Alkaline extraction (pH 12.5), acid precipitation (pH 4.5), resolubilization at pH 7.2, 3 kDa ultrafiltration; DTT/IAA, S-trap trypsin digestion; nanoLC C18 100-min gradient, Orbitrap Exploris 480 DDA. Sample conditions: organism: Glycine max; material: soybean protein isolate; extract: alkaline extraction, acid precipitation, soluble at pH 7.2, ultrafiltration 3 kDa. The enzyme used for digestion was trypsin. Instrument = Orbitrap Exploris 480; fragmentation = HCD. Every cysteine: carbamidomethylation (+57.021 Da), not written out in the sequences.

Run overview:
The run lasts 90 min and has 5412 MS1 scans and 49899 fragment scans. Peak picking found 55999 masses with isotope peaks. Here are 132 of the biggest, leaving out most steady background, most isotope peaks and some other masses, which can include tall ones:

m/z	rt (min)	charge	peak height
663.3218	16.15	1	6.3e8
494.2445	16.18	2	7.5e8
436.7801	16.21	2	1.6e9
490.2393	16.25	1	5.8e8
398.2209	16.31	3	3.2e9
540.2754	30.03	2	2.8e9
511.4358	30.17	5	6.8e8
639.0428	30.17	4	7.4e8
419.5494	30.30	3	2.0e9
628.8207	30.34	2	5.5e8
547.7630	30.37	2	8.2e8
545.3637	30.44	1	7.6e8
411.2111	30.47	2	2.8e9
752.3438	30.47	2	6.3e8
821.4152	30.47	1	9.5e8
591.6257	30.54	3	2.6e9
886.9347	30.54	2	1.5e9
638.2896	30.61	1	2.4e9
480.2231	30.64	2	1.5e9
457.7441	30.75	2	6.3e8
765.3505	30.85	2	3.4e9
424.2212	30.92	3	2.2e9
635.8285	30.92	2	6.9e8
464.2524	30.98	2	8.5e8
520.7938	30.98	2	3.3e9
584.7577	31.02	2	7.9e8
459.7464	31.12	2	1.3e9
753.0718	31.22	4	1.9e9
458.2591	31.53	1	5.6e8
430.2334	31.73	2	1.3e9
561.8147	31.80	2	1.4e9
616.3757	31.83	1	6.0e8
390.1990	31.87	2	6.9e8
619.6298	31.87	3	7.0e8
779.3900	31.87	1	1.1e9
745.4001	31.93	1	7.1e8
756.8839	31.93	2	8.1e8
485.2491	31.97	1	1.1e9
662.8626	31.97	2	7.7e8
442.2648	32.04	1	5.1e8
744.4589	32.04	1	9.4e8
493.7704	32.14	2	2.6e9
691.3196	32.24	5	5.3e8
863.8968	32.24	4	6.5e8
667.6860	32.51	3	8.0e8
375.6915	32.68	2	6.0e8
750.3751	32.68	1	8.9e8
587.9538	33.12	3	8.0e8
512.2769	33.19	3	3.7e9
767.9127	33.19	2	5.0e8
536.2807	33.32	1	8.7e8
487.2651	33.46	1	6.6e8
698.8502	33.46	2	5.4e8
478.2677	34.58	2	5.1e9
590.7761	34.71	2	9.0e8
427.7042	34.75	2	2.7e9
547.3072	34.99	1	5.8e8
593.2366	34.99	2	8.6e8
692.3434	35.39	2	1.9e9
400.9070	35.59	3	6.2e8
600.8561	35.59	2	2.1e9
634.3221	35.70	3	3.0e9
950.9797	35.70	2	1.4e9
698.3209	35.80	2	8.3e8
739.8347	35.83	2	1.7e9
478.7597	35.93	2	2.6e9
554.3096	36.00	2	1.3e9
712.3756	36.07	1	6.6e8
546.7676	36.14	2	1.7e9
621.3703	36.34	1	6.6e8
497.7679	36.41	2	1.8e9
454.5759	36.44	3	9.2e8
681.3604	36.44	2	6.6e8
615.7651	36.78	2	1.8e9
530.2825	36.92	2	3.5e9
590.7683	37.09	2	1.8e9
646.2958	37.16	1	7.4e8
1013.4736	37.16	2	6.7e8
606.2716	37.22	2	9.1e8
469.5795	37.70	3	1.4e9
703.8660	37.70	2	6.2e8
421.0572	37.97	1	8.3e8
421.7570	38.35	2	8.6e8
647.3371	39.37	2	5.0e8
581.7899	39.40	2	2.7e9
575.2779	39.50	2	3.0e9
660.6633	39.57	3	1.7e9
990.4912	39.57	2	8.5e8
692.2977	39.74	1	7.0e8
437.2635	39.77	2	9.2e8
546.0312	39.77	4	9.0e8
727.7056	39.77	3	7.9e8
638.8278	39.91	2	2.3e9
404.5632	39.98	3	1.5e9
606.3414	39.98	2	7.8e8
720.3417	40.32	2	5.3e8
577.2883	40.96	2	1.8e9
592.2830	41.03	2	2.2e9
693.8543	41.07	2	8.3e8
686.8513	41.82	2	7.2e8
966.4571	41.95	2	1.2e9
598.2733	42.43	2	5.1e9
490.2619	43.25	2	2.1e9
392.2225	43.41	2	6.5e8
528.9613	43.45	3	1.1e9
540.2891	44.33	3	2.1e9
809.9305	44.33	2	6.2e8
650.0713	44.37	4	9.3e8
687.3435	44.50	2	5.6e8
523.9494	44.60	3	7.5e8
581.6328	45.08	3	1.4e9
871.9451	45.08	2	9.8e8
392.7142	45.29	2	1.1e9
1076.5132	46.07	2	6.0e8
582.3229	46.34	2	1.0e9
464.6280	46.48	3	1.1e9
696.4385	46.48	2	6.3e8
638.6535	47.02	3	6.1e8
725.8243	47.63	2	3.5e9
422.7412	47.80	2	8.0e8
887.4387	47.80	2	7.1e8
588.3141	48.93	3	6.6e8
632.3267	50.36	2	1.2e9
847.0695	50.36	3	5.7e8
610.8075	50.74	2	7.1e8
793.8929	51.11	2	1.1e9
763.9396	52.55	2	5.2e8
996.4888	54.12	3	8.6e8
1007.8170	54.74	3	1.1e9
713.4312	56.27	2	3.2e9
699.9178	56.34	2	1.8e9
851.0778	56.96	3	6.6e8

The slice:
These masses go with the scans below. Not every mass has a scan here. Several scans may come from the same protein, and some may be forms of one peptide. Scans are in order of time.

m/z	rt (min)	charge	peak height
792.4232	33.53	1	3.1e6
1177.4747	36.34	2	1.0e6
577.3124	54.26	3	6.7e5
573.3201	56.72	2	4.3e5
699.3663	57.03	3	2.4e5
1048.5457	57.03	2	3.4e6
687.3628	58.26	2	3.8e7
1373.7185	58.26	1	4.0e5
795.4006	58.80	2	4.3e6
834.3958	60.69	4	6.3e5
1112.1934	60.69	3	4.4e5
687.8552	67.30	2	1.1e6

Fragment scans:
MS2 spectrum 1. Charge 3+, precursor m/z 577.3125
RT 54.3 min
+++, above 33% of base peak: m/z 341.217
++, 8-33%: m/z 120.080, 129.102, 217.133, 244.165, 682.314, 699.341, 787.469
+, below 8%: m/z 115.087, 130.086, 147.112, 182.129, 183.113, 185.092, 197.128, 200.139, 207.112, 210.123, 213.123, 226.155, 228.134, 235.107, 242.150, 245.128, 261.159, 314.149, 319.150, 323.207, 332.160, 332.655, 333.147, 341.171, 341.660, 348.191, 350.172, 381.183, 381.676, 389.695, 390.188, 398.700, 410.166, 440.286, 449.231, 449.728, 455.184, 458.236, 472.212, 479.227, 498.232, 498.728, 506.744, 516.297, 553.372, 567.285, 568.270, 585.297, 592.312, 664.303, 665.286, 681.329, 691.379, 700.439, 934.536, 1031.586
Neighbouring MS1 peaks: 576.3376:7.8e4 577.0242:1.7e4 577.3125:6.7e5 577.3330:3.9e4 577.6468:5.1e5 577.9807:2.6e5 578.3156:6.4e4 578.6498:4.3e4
Marked peaks:
  120.080 immonium F
  129.102 y1-H2O
  130.086 y1-NH3
  147.112 y1
  197.128 int(VP)
  200.139 a2
  207.112 int(FS-CO)
  210.123 b2-H2O
  217.133 int(PF-CO)
  226.155 y2-H2O
  228.134 b2
  235.107 int(FS)
  244.165 y2
  245.128 int(PF)
  261.159 int(FL)
  314.149 int(PFS-H2O)
  323.207 y3-H2O
  332.160 int(PFS)
  341.171 b6-H2O++
  341.217 y3
  341.660 b6-NH3++
  348.191 int(SFL)
  350.172 b6++
  389.695 b7-H2O++
  390.188 b7-NH3++
  398.700 b7++
  440.286 y4
  472.212 int(KN[Deamidated]NN)
  479.227 int(PFSF)
  506.744 b9-H2O++
  516.297 y9++
  553.372 y5
  567.285 b5-H2O
  568.270 b5-NH3
  585.297 b5
  592.312 int(PFSFL)
  681.329 b6-H2O
  682.314 b6-NH3
  691.379 int(PFSFLV)
  699.341 b6
  700.439 y6
  787.469 y7
  934.536 y8
  1031.586 y9
Sequence: QVKN[Deamidated]NNPFSFLVPPK (uncertain, 50%); alternatively QVKNN[Deamidated]NPFSFLVPPK (uncertain, 45%)

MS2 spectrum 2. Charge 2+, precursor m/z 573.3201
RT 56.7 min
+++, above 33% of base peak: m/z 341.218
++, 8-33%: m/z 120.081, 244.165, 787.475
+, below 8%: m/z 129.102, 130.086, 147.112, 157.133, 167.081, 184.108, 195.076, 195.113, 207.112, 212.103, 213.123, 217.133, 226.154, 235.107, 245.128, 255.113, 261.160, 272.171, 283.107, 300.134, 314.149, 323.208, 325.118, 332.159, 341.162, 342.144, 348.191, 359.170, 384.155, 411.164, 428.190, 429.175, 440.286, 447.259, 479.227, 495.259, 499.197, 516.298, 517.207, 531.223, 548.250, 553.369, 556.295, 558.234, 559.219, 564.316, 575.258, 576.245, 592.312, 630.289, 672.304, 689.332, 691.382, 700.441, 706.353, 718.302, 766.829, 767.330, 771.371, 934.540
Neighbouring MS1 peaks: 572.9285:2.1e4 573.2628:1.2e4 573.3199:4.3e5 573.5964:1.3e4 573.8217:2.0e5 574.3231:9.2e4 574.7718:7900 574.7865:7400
Marked peaks:
  120.081 immonium F
  129.102 y1-H2O
  130.086 y1-NH3
  147.112 y1
  184.108 a2
  195.076 b2-NH3
  195.113 int(PP)
  207.112 int(FS-CO)
  212.103 b2
  217.133 int(PF-CO)
  226.154 y2-H2O
  235.107 int(FS)
  244.165 y2
  245.128 int(PF)
  261.160 int(FL)
  314.149 int(PFS-H2O)
  323.208 y3-H2O
  332.159 int(PFS)
  341.162 b3-H2O
  341.218 y3
  342.144 b3-NH3
  348.191 int(SFL)
  359.170 b3
  428.190 b4-H2O
  429.175 b4-NH3
  440.286 y4
  447.259 int(SFLV)
  479.227 int(PFSF)
  495.259 int(FSFL)
  516.298 y9++
  553.369 y5
  564.316 p-H2O++
  575.258 b5-H2O
  576.245 b5-NH3
  592.312 int(PFSFL)
  689.332 b6-NH3
  691.382 int(PFSFLV)
  700.441 y6
  706.353 b6
  787.475 y7
  934.540 y8
Sequence: NPFSFLVPPK (secure, 99%)

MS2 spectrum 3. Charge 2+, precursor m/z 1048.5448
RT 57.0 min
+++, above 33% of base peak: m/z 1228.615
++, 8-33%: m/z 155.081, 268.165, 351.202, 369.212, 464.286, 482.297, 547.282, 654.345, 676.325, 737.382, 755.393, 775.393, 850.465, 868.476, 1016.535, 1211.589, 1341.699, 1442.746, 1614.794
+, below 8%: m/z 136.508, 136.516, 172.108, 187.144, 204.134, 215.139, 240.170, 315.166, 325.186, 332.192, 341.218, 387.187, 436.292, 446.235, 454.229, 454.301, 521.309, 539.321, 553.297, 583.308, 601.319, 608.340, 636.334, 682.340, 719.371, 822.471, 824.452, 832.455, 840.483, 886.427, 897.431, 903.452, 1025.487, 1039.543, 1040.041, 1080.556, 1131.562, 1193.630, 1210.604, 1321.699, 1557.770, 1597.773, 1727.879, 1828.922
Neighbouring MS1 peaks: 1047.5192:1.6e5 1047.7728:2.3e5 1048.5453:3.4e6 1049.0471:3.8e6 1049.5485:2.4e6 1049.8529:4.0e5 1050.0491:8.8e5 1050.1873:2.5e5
Marked peaks:
  155.081 b2
  187.144 int(LT-CO)
  204.134 y2
  215.139 int(LT)
  240.170 a3
  268.165 b3
  315.166 y3-NH3
  332.192 y3
  341.218 a4
  351.202 b4-H2O
  369.212 b4
  387.187 int(TIGD)
  446.235 y4
  454.229 int(PDLQ)
  454.301 a5
  464.286 b5-H2O
  482.297 b5
  521.309 b6-H2O
  539.321 b6
  547.282 y5
  553.297 int(PDLQV)
  636.334 b7-H2O
  654.345 b7
  676.325 y6
  682.340 int(PDLQVE)
  737.382 b8-H2O
  755.393 b8
  775.393 y7
  840.483 a9
  850.465 b9-H2O
  868.476 b9
  886.427 y8-NH3
  903.452 y8
  1016.535 y9
  1039.543 p-H2O++
  1040.041 p-NH3++
  1080.556 b11
  1131.562 y10
  1193.630 b12
  1210.604 y11-H2O
  1211.589 y11-NH3
  1228.615 y11
  1321.699 b13
  1341.699 y12
  1442.746 y13
  1557.770 y14
  1597.773 y15-NH3
  1614.794 y15
  1727.879 y16
  1828.922 y17
Sequence: PGLTIGDTIPDLQVETNQGK (favoured, 80%); alternatively PGITIGDTIPDLQVETNQGK (outside chance, 20%)

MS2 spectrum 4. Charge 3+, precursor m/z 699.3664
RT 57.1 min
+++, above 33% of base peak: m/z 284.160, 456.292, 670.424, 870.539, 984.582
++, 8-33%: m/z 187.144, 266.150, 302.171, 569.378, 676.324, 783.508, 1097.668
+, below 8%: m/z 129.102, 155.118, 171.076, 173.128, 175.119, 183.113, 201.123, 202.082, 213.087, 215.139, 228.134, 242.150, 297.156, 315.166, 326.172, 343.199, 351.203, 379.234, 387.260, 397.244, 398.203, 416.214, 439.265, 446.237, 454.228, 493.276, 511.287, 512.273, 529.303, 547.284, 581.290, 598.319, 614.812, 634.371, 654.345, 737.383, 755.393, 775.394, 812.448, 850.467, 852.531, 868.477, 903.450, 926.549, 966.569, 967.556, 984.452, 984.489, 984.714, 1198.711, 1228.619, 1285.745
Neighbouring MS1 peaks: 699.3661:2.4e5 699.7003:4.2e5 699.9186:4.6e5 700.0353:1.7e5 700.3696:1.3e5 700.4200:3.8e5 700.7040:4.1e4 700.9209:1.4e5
Marked peaks:
  129.102 y1-H2O
  315.166 y3-NH3
  351.203 b4-H2O
  446.237 y4
  547.284 y5
  614.812 y11++
  654.345 b7
  676.324 y6
  737.383 b8-H2O
  755.393 b8
  775.394 y7
  850.467 b9-H2O
  868.477 b9
  903.450 y8
  1228.619 y11
Sequence: PGLTIGDTIPDLQVETNQGK (favoured, 70%); alternatively PGITIGDTIPDLQVETNQGK (outside chance, 20%)
Probable co-eluting peptide: ISTLNSLTLPALR, 2+, precursor 699.92. Ions: y1 175.119, b2 201.123, b3 302.171, y4 456.292, y5 569.378, y6 670.424, y7 783.508, y8 870.539, y9 984.582, y10 1097.668, y11 1198.711, y12 1285.745

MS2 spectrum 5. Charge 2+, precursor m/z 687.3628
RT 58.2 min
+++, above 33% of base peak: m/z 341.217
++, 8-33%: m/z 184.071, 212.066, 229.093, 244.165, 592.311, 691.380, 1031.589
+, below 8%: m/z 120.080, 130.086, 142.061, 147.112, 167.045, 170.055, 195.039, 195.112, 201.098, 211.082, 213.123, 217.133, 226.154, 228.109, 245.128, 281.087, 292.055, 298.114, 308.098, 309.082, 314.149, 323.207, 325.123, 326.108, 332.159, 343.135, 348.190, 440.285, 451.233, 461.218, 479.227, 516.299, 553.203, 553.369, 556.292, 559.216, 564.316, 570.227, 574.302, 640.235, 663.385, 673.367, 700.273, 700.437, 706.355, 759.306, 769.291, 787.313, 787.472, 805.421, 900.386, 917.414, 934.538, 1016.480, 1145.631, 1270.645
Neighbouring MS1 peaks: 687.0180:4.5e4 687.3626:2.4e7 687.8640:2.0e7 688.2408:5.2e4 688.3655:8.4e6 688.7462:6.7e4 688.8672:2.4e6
Compared with scan 2, this peptide measures about 228.09 Da heavier. The peaks in common include scan 2's y2, y3, y4, y5, y6, y7, y8 and y9++.
Marked peaks:
  120.080 immonium F
  130.086 y1-NH3
  147.112 y1
  195.112 int(PP)
  201.098 a2
  211.082 b2-H2O
  212.066 b2-NH3
  217.133 int(PF-CO)
  226.154 y2-H2O
  229.093 b2
  244.165 y2
  245.128 int(PF)
  314.149 int(PFS-H2O)
  323.207 y3-H2O
  325.123 b3-H2O
  326.108 b3-NH3
  332.159 int(PFS)
  341.217 y3
  343.135 b3
  348.190 int(SFL)
  440.285 y4
  479.227 int(PFSF)
  516.299 y9++
  553.369 y5
  564.316 y10-H2O++
  570.227 b5-NH3
  592.311 int(PFSFL)
  691.380 int(PFSFLV)
  700.437 y6
  787.472 y7
  917.414 b8-NH3
  934.538 y8
  1016.480 b9-NH3
  1031.589 y9
  1145.631 y10
Sequence: NNNPFSFLVPPK (secure, 99%)

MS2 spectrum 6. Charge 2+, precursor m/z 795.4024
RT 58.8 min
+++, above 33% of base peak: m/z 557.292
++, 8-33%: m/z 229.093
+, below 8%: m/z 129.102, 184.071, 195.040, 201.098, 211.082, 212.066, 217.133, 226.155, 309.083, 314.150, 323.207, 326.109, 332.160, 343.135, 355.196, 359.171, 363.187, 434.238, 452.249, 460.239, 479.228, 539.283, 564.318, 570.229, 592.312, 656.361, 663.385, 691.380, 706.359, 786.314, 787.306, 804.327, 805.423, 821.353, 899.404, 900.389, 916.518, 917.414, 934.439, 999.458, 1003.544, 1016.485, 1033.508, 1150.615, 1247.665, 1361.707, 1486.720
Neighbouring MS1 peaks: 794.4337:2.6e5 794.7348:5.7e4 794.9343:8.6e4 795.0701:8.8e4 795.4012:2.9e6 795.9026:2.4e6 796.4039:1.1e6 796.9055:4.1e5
Against scan 5, this peptide measures about 216.08 Da heavier. Recurring here: scan 5's b2 and b3. Shifted by that mass: that scan's y1 to 363.187 (y3 here), y2 to 460.239 (y4 here), y3 to 557.292 (y5 here), y4 to 656.361 (y6 here), y6 to 916.518 (y8 here).
Marked peaks:
  201.098 a2
  211.082 b2-H2O
  212.066 b2-NH3
  226.155 int(PK)
  229.093 b2
  314.150 int(PFS-H2O)
  323.207 int(PPK)
  326.109 b3-NH3
  332.160 int(PFS)
  343.135 b3
  355.196 int(PKE)
  359.171 int(NPF)
  363.187 y3
  452.249 int(PPKE)
  460.239 y4
  479.228 int(PFSF)
  539.283 y5-H2O
  557.292 y5
  570.229 b5-NH3
  592.312 int(PFSFL)
  656.361 y6
  691.380 int(PFSFLV)
  804.327 b7-NH3
  821.353 b7
  916.518 y8
  917.414 b8-NH3
  934.439 b8
  1003.544 y9
  1016.485 b9-NH3
  1033.508 b9
  1150.615 y10
  1247.665 y11
  1361.707 y12
Sequence: NNNPFSFLVPPKES (secure, 99%)

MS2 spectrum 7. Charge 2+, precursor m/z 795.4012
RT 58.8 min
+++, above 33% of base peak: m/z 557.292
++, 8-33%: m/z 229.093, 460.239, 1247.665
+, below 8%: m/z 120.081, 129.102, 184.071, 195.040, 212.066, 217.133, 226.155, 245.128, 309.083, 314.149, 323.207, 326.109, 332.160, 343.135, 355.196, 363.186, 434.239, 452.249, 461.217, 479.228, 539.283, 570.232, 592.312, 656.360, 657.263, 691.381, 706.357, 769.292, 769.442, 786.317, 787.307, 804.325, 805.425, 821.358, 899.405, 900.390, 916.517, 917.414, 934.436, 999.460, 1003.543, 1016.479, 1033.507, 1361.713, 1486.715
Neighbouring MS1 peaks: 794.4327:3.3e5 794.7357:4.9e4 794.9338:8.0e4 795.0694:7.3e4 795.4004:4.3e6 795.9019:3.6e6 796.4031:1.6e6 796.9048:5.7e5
The same precursor as scan 6 and at about the same time. Shared peaks include scan 6's y3, y4, y5, y6, y8, y9, y11 and y12.
Marked peaks:
  120.081 immonium F
  212.066 b2-NH3
  217.133 int(PF-CO)
  226.155 int(PK)
  229.093 b2
  245.128 int(PF)
  314.149 int(PFS-H2O)
  323.207 int(PPK)
  326.109 b3-NH3
  332.160 int(PFS)
  343.135 b3
  355.196 int(PKE)
  363.186 y3
  452.249 int(PPKE)
  460.239 y4
  479.228 int(PFSF)
  539.283 y5-H2O
  557.292 y5
  570.232 b5-NH3
  592.312 int(PFSFL)
  656.360 y6
  657.263 b6-NH3
  691.381 int(PFSFLV)
  769.442 y7
  804.325 b7-NH3
  821.358 b7
  916.517 y8
  917.414 b8-NH3
  934.436 b8
  1003.543 y9
  1016.479 b9-NH3
  1033.507 b9
  1247.665 y11
  1361.713 y12
Sequence: NNNPFSFLVPPKES (secure, 99%)

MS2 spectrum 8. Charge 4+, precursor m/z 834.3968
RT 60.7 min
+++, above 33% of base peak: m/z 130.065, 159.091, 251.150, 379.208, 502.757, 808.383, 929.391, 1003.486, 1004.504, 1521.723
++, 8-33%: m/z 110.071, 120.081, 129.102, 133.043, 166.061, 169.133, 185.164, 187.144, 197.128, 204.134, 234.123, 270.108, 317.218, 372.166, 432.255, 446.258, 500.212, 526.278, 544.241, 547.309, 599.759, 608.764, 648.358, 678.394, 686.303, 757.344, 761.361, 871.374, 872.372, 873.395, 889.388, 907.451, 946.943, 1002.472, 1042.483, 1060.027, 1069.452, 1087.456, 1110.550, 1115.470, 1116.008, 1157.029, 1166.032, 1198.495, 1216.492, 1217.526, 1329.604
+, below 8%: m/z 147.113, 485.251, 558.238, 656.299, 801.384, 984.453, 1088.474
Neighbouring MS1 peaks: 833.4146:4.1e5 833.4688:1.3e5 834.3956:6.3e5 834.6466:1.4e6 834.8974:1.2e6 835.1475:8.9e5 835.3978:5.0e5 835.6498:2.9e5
Marked peaks:
  110.071 immonium H
  120.081 immonium F
  129.102 y1-H2O
  133.043 immonium C(cam)
  147.113 y1
  159.091 immonium W
  169.133 int(PV-CO)
  197.128 int(PV)
  204.134 y2
  251.150 b2
  270.108 int(PGD)
  317.218 y3
  372.166 int(FSH)
  379.208 b3
  446.258 y4
  485.251 int(LFSH)
  502.757 y9++
  526.278 b4
  547.309 y5
  558.238 b9++
  599.759 b10-H2O++
  608.764 b10++
  648.358 y6
  656.299 b11-H2O++
  686.303 b5
  757.344 b6
  761.361 y14++
  808.383 y7
  872.372 b7
  907.451 y8
  929.391 b8
  946.943 y17++
  984.453 b17++
  1003.486 y18++
  1004.504 y9
  1060.027 y19++
  1110.550 y20++
  1115.470 b9
  1157.029 b20-H2O++
  1166.032 b20++
  1198.495 b10-H2O
  1329.604 b11
  1521.723 y14
Sequence: LHQFCADGWTILFSHPGDFTPVCTTELGK (secure, 99%)

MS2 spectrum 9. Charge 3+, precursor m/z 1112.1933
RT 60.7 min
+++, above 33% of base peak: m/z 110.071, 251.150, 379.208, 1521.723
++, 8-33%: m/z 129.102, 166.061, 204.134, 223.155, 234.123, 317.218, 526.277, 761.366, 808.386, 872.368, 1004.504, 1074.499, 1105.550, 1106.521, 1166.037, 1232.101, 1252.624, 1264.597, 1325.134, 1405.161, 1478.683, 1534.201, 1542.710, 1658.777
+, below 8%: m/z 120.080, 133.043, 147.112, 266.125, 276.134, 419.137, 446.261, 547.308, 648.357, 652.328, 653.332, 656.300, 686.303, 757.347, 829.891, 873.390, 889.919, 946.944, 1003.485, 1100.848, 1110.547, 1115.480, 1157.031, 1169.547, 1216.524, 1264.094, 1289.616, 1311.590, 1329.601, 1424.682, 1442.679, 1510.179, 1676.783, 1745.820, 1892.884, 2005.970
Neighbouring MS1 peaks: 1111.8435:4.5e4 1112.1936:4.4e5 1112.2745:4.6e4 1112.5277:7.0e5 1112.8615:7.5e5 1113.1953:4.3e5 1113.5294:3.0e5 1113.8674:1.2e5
Same neutral mass as scan 8, at another charge and at about the same time. The peaks in common include scan 8's y6, y7, y9, y14, y14++, y17++, y18++ and y20++.
Marked peaks:
  110.071 immonium H
  120.080 immonium F
  129.102 y1-H2O
  133.043 immonium C(cam)
  147.112 y1
  204.134 y2
  223.155 a2
  251.150 b2
  266.125 int(HQ)
  276.134 int(QF)
  317.218 y3
  379.208 b3
  446.261 y4
  526.277 b4
  547.308 y5
  648.357 y6
  656.300 b11-H2O++
  686.303 b5
  757.347 b6
  761.366 y14++
  808.386 y7
  829.891 y15++
  872.368 b7
  946.944 y17++
  1003.485 y18++
  1004.504 y9
  1074.499 y28+++
  1105.550 y10
  1106.521 p-NH3+++
  1110.547 y20++
  1115.480 b9
  1157.031 b20-H2O++
  1166.037 b20++
  1216.524 b10
  1232.101 y22++
  1252.624 y11
  1264.094 b22++
  1264.597 b22++ isotope
  1289.616 y23++
  1311.590 b11-H2O
  1325.134 y24++
  1329.601 b11
  1405.161 y25++
  1424.682 y13
  1442.679 b12
  1478.683 y26++
  1521.723 y14
  1534.201 y27-NH3++
  1542.710 y27++
  1658.777 y15
  1676.783 b14
  1745.820 y16
  1892.884 y17
  2005.970 y18
Sequence: LHQFCADGWTILFSHPGDFTPVCTTELGK (secure, 99%)

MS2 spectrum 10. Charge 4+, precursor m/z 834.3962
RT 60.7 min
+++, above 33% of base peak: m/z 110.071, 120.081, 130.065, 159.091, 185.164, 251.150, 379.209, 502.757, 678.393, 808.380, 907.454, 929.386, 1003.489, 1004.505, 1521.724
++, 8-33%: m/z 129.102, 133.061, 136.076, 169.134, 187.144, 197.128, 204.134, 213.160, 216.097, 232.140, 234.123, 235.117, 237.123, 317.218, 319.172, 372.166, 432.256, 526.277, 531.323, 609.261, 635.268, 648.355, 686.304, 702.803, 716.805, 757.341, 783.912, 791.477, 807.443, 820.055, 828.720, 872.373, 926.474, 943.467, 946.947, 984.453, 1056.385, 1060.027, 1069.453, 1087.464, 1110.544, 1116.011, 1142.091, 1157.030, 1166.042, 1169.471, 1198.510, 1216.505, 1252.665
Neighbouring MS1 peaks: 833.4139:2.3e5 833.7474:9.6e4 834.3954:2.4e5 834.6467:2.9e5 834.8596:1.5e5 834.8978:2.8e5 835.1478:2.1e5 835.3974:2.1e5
The same neutral mass as scan 9, in a different charge state and at about the same time. Recurring here: that scan's y3, y6, y7, y9, y14, y17++, y18++ and y20++.
Marked peaks:
  110.071 immonium H
  120.081 immonium F
  129.102 y1-H2O
  159.091 immonium W
  169.134 int(PV-CO)
  197.128 int(PV)
  204.134 y2
  235.117 int(HP)
  251.150 b2
  317.218 y3
  372.166 int(FSH)
  379.209 b3
  502.757 y9++
  526.277 b4
  648.355 y6
  686.304 b5
  757.341 b6
  808.380 y7
  872.373 b7
  907.454 y8
  929.386 b8
  946.947 y17++
  984.453 b17++
  1003.489 y18++
  1004.505 y9
  1060.027 y19++
  1110.544 y20++
  1157.030 b20-H2O++
  1166.042 b20++
  1198.510 b10-H2O
  1216.505 b10
  1521.724 y14
Sequence: LHQFCADGWTILFSHPGDFTPVCTTELGK (secure, 99%)

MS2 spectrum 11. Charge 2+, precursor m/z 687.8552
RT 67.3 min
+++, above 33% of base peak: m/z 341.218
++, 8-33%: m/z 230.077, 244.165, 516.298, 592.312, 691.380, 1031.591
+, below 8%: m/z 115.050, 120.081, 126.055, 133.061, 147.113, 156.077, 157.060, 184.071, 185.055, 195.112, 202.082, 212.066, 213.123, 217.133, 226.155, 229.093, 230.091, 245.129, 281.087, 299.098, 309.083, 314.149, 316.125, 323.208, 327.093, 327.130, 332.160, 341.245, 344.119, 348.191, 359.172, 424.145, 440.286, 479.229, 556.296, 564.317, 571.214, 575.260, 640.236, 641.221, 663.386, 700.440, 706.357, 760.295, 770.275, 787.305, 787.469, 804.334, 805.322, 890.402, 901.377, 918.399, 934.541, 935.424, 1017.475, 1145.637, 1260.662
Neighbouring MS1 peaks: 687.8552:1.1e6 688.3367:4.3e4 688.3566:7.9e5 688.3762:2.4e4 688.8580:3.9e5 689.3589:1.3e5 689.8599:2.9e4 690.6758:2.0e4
Relative to scan 5, this peptide measures about 0.98 Da heavier. Shared peaks include that scan's y3, y4, y6, y7, y8, y9, y9++ and y10. Shifted by that mass: scan 5's b2 to 230.077, b3 to 344.119.
Marked peaks:
  120.081 immonium F
  147.113 y1
  195.112 int(PP)
  202.082 a2
  212.066 b2-H2O
  217.133 int(PF-CO)
  226.155 y2-H2O
  230.077 b2
  244.165 y2
  245.129 int(PF)
  314.149 int(PFS-H2O)
  316.125 a3
  323.208 y3-H2O
  327.093 b3-NH3
  327.130 int(N[Deamidated]NP)
  332.160 int(PFS)
  341.218 y3
  344.119 b3
  348.191 int(SFL)
  359.172 int(NPF)
  424.145 b4-NH3
  440.286 y4
  479.229 int(PFSF)
  516.298 y9++
  564.317 y10-H2O++
  571.214 b5-NH3
  592.312 int(PFSFL)
  691.380 int(PFSFLV)
  700.440 y6
  787.469 y7
  804.334 b7-H2O
  918.399 b8-NH3
  934.541 y8
  935.424 b8
  1017.475 b9-NH3
  1031.591 y9
  1145.637 y10
  1260.662 y11
Sequence: NN[Deamidated]NPFSFLVPPK (secure, 98%)

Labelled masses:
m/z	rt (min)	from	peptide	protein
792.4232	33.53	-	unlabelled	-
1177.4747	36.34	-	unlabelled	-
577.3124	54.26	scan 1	QVKN[Deamidated]NNPFSFLVPPK (site uncertain)	GY3
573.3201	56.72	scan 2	NPFSFLVPPK	GY3
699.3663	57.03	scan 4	PGLTIGDTIPDLQVETNQGK (I or L uncertain)	Peroxiredoxin (I1KRJ7)
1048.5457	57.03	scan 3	PGLTIGDTIPDLQVETNQGK (I or L uncertain)	Peroxiredoxin (I1KRJ7)
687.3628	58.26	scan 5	NNNPFSFLVPPK	GY3
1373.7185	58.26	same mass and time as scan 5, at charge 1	NNNPFSFLVPPK	GY3
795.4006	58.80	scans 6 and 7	NNNPFSFLVPPKES	GY3
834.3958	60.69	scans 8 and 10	LHQFCADGWTILFSHPGDFTPVCTTELGK	Peroxiredoxin (I1KRJ7)
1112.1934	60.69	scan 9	LHQFCADGWTILFSHPGDFTPVCTTELGK	Peroxiredoxin (I1KRJ7)
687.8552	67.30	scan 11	NN[Deamidated]NPFSFLVPPK	GY3

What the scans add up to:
- Scans 1, 2, 5, 6, 7 and 11: 4 peptides of Glycinin G3 (GY3, P11828). These scans cover residues 459-475 of its 481 residues.
- Scans 3, 4, 8, 9 and 10: 2 peptides of Peroxiredoxin (LOC100820616, I1KRJ7). These scans cover residues 2-21 and 24-52 of its 218 residues.